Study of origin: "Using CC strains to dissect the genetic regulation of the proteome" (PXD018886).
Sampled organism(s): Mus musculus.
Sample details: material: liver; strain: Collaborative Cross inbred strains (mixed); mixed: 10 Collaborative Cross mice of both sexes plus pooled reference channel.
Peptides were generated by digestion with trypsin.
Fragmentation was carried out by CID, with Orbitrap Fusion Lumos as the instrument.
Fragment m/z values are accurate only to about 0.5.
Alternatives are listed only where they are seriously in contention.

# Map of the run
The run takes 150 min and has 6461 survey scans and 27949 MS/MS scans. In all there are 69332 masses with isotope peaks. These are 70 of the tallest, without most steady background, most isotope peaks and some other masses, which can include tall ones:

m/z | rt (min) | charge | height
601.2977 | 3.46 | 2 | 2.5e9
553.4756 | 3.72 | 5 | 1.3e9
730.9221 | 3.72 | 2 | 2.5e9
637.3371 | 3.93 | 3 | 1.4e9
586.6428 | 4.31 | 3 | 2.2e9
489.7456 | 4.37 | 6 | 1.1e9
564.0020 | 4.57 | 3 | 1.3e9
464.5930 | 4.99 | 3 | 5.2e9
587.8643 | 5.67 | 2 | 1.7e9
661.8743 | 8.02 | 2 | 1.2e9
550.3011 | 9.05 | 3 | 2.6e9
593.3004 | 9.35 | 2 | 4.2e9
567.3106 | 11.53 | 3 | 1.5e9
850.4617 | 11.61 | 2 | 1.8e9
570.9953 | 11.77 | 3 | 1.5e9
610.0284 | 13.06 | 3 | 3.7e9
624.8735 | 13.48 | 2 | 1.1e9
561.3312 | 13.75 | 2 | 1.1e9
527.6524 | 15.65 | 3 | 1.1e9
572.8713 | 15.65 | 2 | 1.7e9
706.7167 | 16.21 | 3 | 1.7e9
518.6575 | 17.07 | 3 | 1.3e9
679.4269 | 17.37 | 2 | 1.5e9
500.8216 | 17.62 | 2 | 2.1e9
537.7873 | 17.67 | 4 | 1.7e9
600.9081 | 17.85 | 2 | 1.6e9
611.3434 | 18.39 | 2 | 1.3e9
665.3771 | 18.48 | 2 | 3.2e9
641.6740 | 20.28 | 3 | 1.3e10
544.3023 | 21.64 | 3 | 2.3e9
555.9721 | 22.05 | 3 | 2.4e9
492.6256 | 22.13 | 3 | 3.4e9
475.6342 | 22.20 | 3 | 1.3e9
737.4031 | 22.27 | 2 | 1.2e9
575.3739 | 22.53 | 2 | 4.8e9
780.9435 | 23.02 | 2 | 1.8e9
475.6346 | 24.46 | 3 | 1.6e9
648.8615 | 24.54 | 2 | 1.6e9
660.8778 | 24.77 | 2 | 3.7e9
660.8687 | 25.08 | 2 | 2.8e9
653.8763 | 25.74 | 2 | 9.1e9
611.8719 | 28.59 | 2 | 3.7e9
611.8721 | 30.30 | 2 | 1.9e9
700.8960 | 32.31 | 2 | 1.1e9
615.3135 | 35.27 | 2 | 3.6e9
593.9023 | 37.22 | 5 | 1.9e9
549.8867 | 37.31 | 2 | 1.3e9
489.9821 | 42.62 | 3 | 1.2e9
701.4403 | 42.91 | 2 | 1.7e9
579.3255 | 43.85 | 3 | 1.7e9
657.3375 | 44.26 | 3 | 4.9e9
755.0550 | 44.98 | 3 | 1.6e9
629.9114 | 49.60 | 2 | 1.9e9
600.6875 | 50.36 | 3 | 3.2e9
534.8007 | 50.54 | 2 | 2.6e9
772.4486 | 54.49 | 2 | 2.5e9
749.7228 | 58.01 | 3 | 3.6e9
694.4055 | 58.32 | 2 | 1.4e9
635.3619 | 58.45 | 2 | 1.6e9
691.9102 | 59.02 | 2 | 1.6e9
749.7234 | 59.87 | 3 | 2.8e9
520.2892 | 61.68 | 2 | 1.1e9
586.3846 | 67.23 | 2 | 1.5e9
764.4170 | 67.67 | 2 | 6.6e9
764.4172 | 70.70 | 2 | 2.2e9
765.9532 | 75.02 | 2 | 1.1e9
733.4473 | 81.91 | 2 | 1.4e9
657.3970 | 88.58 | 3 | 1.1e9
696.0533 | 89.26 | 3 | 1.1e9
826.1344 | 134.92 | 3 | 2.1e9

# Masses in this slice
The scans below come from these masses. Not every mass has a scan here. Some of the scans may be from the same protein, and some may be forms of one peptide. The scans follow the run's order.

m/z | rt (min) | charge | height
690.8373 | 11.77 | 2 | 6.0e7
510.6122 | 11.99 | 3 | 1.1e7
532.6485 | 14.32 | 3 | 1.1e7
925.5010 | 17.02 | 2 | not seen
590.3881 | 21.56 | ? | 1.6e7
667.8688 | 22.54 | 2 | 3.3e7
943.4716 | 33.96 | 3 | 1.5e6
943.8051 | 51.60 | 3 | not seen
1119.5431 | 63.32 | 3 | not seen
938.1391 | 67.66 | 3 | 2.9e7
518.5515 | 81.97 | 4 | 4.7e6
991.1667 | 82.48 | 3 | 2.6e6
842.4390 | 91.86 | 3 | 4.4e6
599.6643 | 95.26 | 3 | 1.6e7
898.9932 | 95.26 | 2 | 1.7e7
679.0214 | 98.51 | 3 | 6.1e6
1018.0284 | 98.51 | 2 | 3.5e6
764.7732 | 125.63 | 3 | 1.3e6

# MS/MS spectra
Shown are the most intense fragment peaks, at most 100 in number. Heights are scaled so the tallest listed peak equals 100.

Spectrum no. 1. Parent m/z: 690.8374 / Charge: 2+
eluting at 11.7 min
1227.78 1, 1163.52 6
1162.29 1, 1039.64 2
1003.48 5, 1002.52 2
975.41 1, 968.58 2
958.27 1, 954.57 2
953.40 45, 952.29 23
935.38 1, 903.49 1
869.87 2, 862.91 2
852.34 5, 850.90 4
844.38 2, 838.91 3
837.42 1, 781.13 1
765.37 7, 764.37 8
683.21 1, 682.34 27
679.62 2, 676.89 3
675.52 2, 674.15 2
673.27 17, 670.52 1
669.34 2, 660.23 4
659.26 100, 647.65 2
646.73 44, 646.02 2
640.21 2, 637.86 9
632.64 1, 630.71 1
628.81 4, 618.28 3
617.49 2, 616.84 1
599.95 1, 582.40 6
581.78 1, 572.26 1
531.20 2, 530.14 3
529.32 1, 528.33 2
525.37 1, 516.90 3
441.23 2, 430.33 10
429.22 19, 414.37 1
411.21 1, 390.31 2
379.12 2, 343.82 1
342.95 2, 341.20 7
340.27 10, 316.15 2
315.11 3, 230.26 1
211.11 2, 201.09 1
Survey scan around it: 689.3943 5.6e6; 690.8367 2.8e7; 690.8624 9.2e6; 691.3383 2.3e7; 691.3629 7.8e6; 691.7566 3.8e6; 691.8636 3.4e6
Peaks accounted for: 315.11: y3-NH3, 390.31: b1, 429.22: y4 or b2-H2O, 530.14: y5, 764.37: b5, 952.29: b7
Rank 1: [TMT6plex]-C[Carbamidomethyl]GPGYSTPLEA (99%)

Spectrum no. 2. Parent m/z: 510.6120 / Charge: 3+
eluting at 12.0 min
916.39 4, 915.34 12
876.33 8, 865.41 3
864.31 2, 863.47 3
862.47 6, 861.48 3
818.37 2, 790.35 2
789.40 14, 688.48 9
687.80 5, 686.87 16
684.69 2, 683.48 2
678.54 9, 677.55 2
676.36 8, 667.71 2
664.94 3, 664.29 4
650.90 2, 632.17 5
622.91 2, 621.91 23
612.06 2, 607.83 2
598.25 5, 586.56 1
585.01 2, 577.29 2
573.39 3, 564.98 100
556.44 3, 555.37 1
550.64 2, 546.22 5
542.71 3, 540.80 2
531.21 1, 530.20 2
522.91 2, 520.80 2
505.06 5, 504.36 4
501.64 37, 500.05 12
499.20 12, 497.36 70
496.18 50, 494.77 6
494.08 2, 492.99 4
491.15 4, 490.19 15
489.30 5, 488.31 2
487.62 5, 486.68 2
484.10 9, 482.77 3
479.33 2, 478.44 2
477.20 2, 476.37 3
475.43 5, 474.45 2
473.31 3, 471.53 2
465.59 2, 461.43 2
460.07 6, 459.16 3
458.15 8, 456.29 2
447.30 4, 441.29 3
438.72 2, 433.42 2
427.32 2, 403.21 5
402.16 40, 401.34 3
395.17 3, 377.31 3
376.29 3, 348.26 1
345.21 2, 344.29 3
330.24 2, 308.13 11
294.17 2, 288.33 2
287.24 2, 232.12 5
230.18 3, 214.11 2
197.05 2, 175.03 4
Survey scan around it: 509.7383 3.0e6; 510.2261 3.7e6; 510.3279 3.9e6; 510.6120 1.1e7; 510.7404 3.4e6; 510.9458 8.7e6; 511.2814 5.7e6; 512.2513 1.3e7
Peaks accounted for: 175.03: y1, 287.24: b1, 308.13: b4++ or y5-NH3++, 402.16: y3 or b2, 484.10: y4-NH3, 564.98: y9++ or b8++, 621.91: b9++, 678.54: b10++, 915.34: y7, 916.39: y7 13C
Rank 1: [TMT6plex]-GDGRPWMVNIR (99%)

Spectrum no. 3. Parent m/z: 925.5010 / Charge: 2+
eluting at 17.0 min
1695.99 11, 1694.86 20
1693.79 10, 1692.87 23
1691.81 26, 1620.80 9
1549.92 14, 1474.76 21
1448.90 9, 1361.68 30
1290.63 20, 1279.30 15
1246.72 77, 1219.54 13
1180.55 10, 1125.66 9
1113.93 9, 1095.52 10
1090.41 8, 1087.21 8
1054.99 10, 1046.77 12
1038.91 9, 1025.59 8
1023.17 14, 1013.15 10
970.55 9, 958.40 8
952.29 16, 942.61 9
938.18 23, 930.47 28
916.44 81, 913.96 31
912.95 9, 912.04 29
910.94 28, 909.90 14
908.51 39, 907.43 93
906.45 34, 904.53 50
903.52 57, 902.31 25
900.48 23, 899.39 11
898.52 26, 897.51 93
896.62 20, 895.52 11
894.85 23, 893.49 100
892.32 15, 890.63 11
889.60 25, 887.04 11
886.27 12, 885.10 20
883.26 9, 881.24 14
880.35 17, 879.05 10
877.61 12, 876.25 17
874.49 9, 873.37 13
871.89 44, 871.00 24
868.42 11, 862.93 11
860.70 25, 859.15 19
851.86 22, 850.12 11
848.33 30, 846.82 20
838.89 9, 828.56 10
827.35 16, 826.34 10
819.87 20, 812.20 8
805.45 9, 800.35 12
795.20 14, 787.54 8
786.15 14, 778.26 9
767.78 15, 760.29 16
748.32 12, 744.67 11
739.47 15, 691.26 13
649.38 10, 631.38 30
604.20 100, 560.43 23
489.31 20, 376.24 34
Peaks accounted for: 376.24: y1, 489.31: y2 or b3, 560.43: y3, 604.20: b4, 631.38: y4, 691.26: b5, 748.32: b6, 760.29: y5, 805.45: b7, 873.37: y6, 874.49: y6 13C, 902.31: b8-H2O, 916.44: precursor-H2O++, 930.47: y7, 1090.41: b10, 1219.54: b11, 1246.72: y11, 1290.63: b12, 1361.68: y12, 1448.90: y13, 1474.76: b14, 1549.92: y14
Rank 1: [TMT6plex]-ATSDSGGDGLEAALK[TMT6plex] (99%)

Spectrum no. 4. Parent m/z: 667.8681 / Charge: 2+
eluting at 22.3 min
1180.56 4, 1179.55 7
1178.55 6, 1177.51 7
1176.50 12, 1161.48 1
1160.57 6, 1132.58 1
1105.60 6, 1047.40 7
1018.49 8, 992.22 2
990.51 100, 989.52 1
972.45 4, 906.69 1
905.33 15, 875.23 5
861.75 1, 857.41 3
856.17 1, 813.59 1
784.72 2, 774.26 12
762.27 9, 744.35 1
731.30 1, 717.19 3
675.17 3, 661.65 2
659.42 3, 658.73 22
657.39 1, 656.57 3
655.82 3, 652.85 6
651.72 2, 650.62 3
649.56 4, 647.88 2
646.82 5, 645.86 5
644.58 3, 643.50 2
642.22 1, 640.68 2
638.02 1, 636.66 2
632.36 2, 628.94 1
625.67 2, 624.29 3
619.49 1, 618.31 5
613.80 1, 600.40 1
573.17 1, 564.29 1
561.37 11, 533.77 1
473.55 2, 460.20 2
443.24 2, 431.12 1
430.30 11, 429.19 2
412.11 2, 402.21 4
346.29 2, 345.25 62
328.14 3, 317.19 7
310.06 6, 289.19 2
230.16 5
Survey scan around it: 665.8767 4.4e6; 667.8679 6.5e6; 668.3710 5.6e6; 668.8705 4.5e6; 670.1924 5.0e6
Peaks accounted for: 317.19: b1, 328.14: y3-NH3, 345.25: y3, 402.21: a2, 430.30: b2, 431.12: b2 13C, 443.24: y4-NH3, 561.37: b3, 618.31: b4, 619.49: b4 13C, 658.73: precursor-H2O++, 675.17: b5, 762.27: b6, 774.26: y8, 857.41: b7-H2O, 905.33: y9, 972.45: b8-H2O, 990.51: b8, 1018.49: y10, 1047.40: b9, 1160.57: b10, 1161.48: b10 13C
Rank 1: [TMT6plex]-SIMGGSIDGLR (99%)

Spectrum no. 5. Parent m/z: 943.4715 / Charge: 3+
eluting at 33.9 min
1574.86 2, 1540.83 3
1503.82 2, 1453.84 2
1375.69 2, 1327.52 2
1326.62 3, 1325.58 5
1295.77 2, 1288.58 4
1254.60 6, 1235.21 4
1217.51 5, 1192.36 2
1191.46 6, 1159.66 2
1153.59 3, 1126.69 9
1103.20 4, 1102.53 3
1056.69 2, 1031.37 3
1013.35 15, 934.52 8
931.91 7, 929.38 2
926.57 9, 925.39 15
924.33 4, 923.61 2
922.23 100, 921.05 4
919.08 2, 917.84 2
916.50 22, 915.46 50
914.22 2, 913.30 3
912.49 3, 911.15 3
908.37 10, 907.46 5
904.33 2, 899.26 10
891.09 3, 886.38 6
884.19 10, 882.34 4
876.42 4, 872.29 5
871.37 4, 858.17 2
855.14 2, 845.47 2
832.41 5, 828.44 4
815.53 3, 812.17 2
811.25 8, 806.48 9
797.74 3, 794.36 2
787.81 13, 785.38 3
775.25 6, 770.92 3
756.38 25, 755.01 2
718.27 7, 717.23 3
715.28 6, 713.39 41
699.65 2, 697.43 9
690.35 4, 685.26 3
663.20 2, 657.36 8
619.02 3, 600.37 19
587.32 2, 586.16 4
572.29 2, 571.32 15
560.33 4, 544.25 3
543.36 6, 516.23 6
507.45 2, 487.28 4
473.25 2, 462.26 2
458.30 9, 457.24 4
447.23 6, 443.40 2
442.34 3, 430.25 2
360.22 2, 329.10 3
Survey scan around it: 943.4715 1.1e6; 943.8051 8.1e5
Peaks accounted for: 360.22: y3, 447.23: y4, 473.25: b2, 560.33: y5, 600.37: y17+++ or b9-H2O++, 657.36: b4, 697.43: y6, 756.38: b5, 770.92: y14++, 787.81: b13++, 806.48: y15++, 811.25: y7, 812.17: y7 13C, 884.19: b6, 899.26: y17++ or b15-H2O++, 908.37: b15++, 925.39: y8-NH3, 926.57: y8-NH3 13C, 1013.35: y9, 1031.37: b7, 1102.53: b8, 1126.69: y10, 1217.51: b9, 1235.21: b21++, 1254.60: y11, 1288.58: b10, 1325.58: y12, 1326.62: y12 13C, 1375.69: b11, 1453.84: y13, 1503.82: b12, 1540.83: y14, 1574.86: b13
Rank 1: [TMT6plex]-ENALVQM[Oxidation]ADASQAQLAMNHLSGQR (99%)

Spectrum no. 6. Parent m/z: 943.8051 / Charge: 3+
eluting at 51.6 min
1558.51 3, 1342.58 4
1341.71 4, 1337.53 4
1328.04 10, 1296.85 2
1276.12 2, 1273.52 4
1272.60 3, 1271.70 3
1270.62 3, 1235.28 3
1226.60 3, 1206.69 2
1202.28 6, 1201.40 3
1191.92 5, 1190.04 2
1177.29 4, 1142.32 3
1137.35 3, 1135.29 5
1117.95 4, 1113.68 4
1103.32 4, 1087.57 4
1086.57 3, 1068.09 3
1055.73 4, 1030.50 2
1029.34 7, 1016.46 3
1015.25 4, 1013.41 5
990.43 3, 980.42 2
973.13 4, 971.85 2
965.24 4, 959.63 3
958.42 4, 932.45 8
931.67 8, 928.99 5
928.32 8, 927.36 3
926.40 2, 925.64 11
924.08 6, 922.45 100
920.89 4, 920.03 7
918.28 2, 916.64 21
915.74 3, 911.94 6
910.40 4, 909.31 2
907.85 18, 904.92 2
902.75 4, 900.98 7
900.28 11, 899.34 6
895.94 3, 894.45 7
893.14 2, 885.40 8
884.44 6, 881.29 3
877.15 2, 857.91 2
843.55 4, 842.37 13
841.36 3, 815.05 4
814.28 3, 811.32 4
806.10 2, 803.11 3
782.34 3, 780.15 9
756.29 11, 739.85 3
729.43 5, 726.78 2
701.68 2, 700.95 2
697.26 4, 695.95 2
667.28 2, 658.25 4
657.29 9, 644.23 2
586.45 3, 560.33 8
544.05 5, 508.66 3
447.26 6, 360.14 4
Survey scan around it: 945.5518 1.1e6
Peaks accounted for: 360.14: y3, 447.26: y4, 560.33: y5, 657.29: b4, 658.25: b4 13C, 697.26: y6, 756.29: b5, 780.15: b13++ or y22-H2O+++, 811.32: y7, 884.44: b6, 900.28: b15++, 907.85: y17++, 958.42: y8, 1029.34: y9, 1030.50: y9 13C, 1201.40: b9, 1270.62: y11, 1271.70: y11 13C, 1272.60: b10, 1328.04: b23++
Rank 1: [TMT6plex]-ENALVQMADASQAQLAM[Oxidation]NHLSGQR with an M+1 precursor (95%)

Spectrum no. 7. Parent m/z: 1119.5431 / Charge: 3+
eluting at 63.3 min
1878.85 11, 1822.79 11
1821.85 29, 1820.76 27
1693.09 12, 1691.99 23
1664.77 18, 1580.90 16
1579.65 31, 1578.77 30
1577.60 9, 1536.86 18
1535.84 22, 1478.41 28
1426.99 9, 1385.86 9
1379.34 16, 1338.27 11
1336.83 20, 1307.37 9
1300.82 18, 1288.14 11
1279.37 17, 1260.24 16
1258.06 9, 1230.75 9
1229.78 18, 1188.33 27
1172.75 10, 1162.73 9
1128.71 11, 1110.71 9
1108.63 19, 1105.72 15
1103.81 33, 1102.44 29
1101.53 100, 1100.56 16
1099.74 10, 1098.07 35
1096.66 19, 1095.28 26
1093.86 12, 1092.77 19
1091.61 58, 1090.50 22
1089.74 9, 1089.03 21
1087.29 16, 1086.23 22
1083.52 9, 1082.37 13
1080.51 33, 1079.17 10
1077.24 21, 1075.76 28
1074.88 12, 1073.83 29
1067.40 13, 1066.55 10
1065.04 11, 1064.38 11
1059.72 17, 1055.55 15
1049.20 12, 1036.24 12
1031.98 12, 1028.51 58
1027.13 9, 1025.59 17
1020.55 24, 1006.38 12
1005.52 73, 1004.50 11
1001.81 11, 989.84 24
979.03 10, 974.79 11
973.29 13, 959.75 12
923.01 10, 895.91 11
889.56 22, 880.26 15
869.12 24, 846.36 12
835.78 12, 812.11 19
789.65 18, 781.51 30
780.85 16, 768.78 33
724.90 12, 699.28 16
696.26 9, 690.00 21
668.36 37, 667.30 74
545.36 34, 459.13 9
Peaks accounted for: 667.30: y6, 668.36: y6 13C, 768.78: y14++, 889.56: y16++, 979.03: b16-H2O++, 1064.38: b7, 1082.37: y9, 1083.52: y9 13C, 1089.03: y20++, 1307.37: b9, 1535.84: y14, 1536.86: y14 13C, 1578.77: b12, 1579.65: b12 13C, 1664.77: y15, 1820.76: b14, 1821.85: b14 13C
Rank 1: [TMT6plex]-TENQSFQDQASILEGPQNGWNDPPALNR with an M+1 precursor (55%) or [TMT6plex]-TENQSFQDQASILEGPQNGWN[Deamidated]DPPALNR (10%)
A deamidated peptide is hard to tell from a heavier isotope of the unmodified one.

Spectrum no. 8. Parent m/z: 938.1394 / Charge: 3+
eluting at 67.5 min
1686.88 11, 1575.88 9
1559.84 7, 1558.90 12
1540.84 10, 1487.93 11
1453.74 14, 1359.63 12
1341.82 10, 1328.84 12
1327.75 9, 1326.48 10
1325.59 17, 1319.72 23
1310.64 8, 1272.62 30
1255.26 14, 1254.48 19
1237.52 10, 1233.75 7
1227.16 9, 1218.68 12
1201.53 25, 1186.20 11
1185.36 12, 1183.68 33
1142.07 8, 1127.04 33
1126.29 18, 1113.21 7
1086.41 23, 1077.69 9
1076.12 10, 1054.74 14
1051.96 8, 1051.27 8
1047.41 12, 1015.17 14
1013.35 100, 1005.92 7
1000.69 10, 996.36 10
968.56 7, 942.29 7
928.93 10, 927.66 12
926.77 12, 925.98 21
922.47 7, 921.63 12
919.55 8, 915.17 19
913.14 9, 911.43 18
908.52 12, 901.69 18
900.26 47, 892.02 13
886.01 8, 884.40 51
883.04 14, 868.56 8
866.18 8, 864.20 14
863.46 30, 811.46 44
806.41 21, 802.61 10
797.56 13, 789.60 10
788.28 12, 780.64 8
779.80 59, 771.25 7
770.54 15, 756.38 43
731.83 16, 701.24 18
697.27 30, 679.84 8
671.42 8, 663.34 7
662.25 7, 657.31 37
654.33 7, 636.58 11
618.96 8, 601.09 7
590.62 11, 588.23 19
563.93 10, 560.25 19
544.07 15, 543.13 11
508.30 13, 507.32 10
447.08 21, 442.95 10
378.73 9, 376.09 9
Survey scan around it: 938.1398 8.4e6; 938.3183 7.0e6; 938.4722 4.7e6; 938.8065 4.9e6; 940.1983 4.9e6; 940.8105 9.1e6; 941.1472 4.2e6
Compared with scan 5, the neutral mass is about 16.00 Da lighter. Recurring here: that scan's y5, y6, y7, y9, y11, y12, y13 and y15++. Shifted by that mass, divided by the ion's charge: that scan's b8 to 1086.41, b9 to 1201.53, b10 to 1272.62, b11 to 1359.63, b13++ to 779.80.
Peaks accounted for: 447.08: y4, 507.32: y9++, 544.07: b3 or b8++, 560.25: y5, 563.93: y10++, 654.33: y12-H2O++, 657.31: b4, 663.34: y12++, 697.27: y6, 756.38: b5, 779.80: b13++, 806.41: y15++, 811.46: y7, 864.20: y16++, 884.40: b6, 900.26: b15++, 942.29: y8, 996.36: y9-NH3, 1013.35: y9, 1086.41: b8, 1127.04: b19++, 1183.68: b20++, 1201.53: b9, 1227.16: b21++, 1237.52: y11-NH3, 1254.48: y11, 1272.62: b10, 1310.64: b23-H2O++, 1319.72: b23++, 1325.59: y12, 1326.48: y12 13C, 1359.63: b11, 1453.74: y13, 1686.88: b14
Rank 1: [TMT6plex]-ENALVQMADASQAQLAMNHLSGQR (99%)

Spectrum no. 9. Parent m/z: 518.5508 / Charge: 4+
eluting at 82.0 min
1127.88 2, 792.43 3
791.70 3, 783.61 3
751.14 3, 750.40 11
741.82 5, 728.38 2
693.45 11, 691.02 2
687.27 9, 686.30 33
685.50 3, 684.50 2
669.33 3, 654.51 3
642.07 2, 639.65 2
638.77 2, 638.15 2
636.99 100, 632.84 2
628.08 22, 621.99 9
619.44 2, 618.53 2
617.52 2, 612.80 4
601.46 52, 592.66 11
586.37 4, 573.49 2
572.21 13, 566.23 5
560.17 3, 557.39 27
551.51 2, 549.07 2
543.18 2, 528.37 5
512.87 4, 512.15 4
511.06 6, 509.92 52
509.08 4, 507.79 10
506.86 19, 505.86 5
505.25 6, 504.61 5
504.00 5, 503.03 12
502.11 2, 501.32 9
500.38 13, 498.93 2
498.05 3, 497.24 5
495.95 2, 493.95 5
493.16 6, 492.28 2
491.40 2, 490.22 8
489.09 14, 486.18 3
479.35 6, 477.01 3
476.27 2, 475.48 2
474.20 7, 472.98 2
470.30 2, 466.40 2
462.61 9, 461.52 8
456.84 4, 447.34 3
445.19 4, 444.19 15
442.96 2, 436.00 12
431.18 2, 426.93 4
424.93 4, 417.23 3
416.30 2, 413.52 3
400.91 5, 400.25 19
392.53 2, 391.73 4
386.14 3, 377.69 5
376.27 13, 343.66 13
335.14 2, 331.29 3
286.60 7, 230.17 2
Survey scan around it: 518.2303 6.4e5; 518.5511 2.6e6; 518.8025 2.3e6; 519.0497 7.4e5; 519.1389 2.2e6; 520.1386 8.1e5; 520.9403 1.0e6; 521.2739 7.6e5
Peaks accounted for: 343.66: b4++, 376.27: y1, 444.19: y6++, 474.20: b2, 489.09: y2, 557.39: b8++, 592.66: b9++ or y9-H2O++, 601.46: y9++, 686.30: b4, 687.27: b4 13C, 693.45: y11++
Rank 1: [TMT6plex]-LMDPPSNEAVVLSIK[TMT6plex] (95%)

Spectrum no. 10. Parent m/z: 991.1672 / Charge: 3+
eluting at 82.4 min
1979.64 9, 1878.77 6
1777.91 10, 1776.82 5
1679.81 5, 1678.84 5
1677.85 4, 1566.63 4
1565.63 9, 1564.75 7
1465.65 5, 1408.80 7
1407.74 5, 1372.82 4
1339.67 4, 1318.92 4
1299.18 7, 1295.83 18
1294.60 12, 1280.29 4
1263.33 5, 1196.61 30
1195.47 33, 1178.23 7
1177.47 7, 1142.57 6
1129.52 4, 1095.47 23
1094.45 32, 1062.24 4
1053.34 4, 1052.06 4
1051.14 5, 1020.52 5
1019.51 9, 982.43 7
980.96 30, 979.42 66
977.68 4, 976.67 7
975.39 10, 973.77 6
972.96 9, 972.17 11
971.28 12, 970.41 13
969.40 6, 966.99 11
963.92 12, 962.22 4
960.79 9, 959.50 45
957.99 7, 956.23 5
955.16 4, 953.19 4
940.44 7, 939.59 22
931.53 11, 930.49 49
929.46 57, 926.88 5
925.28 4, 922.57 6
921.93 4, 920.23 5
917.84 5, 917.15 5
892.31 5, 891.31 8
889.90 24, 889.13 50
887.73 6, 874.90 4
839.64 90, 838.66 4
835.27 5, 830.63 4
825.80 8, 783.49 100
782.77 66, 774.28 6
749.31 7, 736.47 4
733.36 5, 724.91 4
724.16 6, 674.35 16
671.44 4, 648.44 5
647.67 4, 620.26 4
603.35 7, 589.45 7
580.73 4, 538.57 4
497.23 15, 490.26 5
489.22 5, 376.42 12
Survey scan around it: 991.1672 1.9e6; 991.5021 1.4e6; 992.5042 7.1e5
Peaks accounted for: 376.42: y1, 489.22: y2, 490.26: b2, 497.23: y6++, 620.26: y3, 674.35: b4, 733.36: b12++, 749.31: y4, 782.77: b13++, 839.64: b14++, 889.13: b15++, 891.31: b6, 892.31: b6 13C, 939.59: b16++ or y14-H2O++, 975.39: y6-H2O, 980.96: b17-H2O++, 1019.51: b8, 1020.52: b8 13C, 1094.45: y7, 1095.47: y7 13C, 1195.47: y8, 1196.61: y8 13C, 1294.60: y9, 1407.74: y10, 1465.65: b12, 1564.75: b13, 1677.85: b14, 1776.82: b15, 1777.91: y13-NH3
Rank 1: [TMT6plex]-EMLAGC[Carbamidomethyl]GAGTC[Carbamidomethyl]QVIVTTPM[Oxidation]EMLK[TMT6plex] (95%)

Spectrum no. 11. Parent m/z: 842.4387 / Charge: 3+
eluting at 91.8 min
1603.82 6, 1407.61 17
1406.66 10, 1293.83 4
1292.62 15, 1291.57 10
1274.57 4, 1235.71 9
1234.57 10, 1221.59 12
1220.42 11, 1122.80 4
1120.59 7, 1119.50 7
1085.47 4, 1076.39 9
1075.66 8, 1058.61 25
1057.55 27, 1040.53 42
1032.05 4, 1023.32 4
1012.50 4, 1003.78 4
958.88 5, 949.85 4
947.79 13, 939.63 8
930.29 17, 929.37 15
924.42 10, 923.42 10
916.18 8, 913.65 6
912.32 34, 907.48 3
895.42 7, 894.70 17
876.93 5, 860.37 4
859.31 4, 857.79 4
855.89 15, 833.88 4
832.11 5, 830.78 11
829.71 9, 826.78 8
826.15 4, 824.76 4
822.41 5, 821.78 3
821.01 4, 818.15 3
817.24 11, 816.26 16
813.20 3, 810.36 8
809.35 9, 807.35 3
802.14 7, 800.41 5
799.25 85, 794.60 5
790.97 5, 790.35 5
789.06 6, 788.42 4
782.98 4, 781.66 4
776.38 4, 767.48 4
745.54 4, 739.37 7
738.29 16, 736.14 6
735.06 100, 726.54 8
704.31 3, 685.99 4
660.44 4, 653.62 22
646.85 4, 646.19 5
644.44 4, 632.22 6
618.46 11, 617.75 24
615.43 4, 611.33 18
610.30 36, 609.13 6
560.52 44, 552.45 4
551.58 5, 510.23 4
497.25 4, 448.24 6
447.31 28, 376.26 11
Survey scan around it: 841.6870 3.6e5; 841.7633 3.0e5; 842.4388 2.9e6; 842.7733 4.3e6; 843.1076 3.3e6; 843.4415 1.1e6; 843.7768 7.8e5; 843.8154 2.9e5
Peaks accounted for: 376.26: y1, 447.31: y2, 448.24: y2 13C, 560.52: y8++, 610.30: y3, 611.33: y3 13C, 617.75: y9++, 632.22: b5, 653.62: y10++, 735.06: y11++, 738.29: y4, 739.37: y4 13C, 799.25: y12++, 809.35: y5, 816.26: b7, 855.89: y13++, 894.70: b16++, 912.32: y14++, 923.42: y6, 929.37: b8, 947.79: y15++, 1057.55: b9, 1075.66: b19++, 1119.50: y8, 1220.42: b10, 1234.57: y9, 1235.71: y9 13C, 1291.57: b11, 1406.66: b12
Rank 1: NNQFQALLQYADPVNAQYAK[TMT6plex] (99%)

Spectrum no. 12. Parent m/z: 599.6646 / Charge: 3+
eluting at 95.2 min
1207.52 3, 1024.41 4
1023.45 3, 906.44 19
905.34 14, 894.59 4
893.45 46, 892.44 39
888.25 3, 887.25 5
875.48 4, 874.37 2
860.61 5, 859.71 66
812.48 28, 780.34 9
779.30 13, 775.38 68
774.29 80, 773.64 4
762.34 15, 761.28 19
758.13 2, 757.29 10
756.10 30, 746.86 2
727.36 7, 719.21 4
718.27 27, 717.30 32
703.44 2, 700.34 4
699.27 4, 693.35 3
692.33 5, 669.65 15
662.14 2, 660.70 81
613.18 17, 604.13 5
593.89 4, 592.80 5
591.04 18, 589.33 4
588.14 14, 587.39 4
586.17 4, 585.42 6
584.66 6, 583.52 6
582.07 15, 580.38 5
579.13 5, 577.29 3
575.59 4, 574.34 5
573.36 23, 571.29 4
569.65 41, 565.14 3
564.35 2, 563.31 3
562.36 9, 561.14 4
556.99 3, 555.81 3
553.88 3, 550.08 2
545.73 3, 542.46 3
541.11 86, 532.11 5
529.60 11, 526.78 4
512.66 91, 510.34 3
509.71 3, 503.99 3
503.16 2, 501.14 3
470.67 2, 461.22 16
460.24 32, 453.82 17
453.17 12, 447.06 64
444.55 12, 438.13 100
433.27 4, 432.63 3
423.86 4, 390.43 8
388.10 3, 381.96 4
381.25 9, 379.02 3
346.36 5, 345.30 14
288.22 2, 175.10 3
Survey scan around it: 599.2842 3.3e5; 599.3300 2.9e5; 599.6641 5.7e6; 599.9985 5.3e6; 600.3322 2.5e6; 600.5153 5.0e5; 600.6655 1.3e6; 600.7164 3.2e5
Compared with scan 4, this peptide measures about 462.25 Da heavier. Shared peaks include scan 4's y3, y8 and y9. Shifted by that mass: scan 4's b1 to 779.30 (b5 here), b2 to 892.44 (b6 here), b3 to 1023.45 (b7 here).
Peaks accounted for: 175.10: y1, 288.22: y2, 345.30: y3, 453.17: y9++, 460.24: y4, 509.71: y10++, 512.66: b7++, 541.11: b8++, 569.65: b9++, 573.36: y5, 574.34: y5 13C, 613.18: b10++, 669.65: b11++, 692.33: b4, 693.35: b4 13C, 717.30: y7, 761.28: b5-H2O, 774.29: y8, 779.30: b5, 892.44: b6, 905.34: y9, 1023.45: b7
Rank 1: [TMT6plex]-ISVYSIMGGSIDGLR (99%)

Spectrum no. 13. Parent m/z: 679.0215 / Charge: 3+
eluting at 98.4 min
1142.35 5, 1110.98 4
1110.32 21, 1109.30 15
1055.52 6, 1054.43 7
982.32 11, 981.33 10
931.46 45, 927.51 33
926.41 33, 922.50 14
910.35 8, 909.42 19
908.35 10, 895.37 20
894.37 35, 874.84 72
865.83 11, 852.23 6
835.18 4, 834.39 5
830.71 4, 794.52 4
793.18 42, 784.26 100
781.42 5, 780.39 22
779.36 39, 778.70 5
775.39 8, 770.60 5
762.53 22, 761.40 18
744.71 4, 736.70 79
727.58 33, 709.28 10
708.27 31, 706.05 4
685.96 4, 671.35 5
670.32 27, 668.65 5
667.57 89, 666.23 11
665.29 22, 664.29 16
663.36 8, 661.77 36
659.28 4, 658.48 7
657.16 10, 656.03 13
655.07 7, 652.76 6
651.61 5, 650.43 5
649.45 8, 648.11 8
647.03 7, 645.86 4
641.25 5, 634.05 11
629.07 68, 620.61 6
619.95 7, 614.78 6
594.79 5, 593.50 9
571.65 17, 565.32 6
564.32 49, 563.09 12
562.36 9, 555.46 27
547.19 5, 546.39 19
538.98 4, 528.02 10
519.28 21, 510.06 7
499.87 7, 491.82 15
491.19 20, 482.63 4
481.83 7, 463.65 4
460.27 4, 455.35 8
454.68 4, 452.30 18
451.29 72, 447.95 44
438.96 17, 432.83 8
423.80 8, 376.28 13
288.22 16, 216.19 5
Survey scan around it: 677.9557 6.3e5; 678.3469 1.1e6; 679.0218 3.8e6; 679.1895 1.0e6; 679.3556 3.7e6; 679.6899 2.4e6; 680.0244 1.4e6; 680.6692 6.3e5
Peaks accounted for: 288.22: y2, 451.29: y3, 452.30: y3 13C, 463.65: y7++, 528.02: y8++, 555.46: b7++, 562.36: y9-H2O++, 564.32: y4, 629.07: b8++, 664.29: y10++, 665.29: y5, 666.23: y5 13C, 708.27: b4, 709.28: b4 13C, 736.70: b10++, 761.40: y6-H2O, 779.36: y6, 780.39: y6 13C, 793.18: b11++, 874.84: b12++, 894.37: b5, 895.37: b5 13C, 909.42: y7-NH3, 910.35: y7-NH3 13C, 926.41: y7, 931.46: b13++, 981.33: b6, 1054.43: y8, 1055.52: y8 13C
Rank 1: [TMT6plex]-LSYDWSQFNTLYLR (99%)

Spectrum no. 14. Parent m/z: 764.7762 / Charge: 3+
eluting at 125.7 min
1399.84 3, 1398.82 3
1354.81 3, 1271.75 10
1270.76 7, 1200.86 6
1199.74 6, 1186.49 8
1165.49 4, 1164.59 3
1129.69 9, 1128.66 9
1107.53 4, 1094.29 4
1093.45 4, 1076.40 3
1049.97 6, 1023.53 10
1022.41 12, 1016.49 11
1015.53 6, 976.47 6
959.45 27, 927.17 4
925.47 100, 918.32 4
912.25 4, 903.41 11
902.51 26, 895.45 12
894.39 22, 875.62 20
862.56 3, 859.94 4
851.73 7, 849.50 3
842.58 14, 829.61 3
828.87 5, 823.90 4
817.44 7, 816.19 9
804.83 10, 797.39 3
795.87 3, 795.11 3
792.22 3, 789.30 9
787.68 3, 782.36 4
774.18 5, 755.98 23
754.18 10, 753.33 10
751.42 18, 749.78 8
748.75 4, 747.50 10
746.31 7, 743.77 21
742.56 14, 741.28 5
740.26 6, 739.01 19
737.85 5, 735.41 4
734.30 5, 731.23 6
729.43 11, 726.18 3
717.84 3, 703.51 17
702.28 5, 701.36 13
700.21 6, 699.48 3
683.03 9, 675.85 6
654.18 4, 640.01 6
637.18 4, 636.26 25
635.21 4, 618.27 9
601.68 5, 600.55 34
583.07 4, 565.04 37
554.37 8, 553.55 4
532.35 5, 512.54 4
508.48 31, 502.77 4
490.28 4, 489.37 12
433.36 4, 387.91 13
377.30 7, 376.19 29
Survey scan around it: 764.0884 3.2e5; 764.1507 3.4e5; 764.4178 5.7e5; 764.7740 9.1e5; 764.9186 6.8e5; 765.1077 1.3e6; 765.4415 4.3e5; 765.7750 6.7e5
Peaks accounted for: 376.19: y1, 387.91: b6++, 489.37: y2, 490.28: y2 13C, 508.48: b8++, 565.04: b9++, 600.55: b10++, 618.27: y3-H2O, 636.26: y3, 637.18: y3 13C, 703.51: b5, 894.39: y5, 895.45: y5 13C, 902.51: b7 or b15++, 959.45: b16++, 1015.53: b8, 1022.41: y6, 1093.45: y7, 1094.29: y7 13C, 1128.66: b9, 1164.59: y8, 1199.74: b10, 1270.76: b11, 1398.82: b12, 1399.84: b12 13C
Rank 1: [TMT6plex]-FVGGIAQIIAAQEEM[Oxidation]LK[TMT6plex] (99%)

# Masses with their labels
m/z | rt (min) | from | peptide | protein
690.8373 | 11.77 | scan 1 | [TMT6plex]-C[Carbamidomethyl]GPGYSTPLEA | Selenbp1
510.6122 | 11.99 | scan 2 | [TMT6plex]-GDGRPWMVNIR | Ndufaf1
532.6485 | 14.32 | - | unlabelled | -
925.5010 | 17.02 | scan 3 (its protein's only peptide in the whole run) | [TMT6plex]-ATSDSGGDGLEAALK[TMT6plex] | Bod1l (rests on one peptide)
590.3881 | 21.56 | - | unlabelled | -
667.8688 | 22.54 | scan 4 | [TMT6plex]-SIMGGSIDGLR | Sec31a
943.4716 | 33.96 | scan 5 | [TMT6plex]-ENALVQM[Oxidation]ADASQAQLAMNHLSGQR | Ptbp3
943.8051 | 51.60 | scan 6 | [TMT6plex]-ENALVQMADASQAQLAM[Oxidation]NHLSGQR with an M+1 precursor | Ptbp3
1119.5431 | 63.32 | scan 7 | [TMT6plex]-TENQSFQDQASILEGPQNGWNDPPALNR with an M+1 precursor (uncertain) | Sec31a, if the peptide is right
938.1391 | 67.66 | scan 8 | [TMT6plex]-ENALVQMADASQAQLAMNHLSGQR | Ptbp3
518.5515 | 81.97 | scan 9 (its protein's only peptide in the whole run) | [TMT6plex]-LMDPPSNEAVVLSIK[TMT6plex] | Dhx36 (rests on one peptide)
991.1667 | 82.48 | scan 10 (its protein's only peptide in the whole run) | [TMT6plex]-EMLAGC[Carbamidomethyl]GAGTC[Carbamidomethyl]QVIVTTPM[Oxidation]EMLK[TMT6plex] | Slc25a22 (rests on one peptide)
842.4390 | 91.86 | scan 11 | NNQFQALLQYADPVNAQYAK[TMT6plex] | Ptbp3
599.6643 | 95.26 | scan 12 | [TMT6plex]-ISVYSIMGGSIDGLR | Sec31a
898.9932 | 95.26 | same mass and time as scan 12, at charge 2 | [TMT6plex]-ISVYSIMGGSIDGLR | Sec31a
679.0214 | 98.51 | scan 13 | [TMT6plex]-LSYDWSQFNTLYLR | Ndufaf1
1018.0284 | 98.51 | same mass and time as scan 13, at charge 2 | [TMT6plex]-LSYDWSQFNTLYLR | Ndufaf1
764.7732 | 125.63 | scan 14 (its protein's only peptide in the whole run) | [TMT6plex]-FVGGIAQIIAAQEEM[Oxidation]LK[TMT6plex] | Tln2 (rests on one peptide)

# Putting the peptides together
- Scans 2 and 13: 2 peptides of Complex I intermediate-associated protein 30, mitochondrial (Ndufaf1, Q9CWX2). These scans cover residues 199-212 and 215-225 of its 328 residues.
- Scans 4 and 12: 2 peptides of Protein transport protein Sec31A (Sec31a, Q3UPL0). These scans cover residues 328-342 of its 1230 residues. Scan 7 may belong here too.
- Scans 5, 6, 8 and 11: 2 peptides of Polypyrimidine tract-binding protein 3 (Ptbp3, Q8BHD7). These scans cover residues 188-207 and 367-390 of its 523 residues.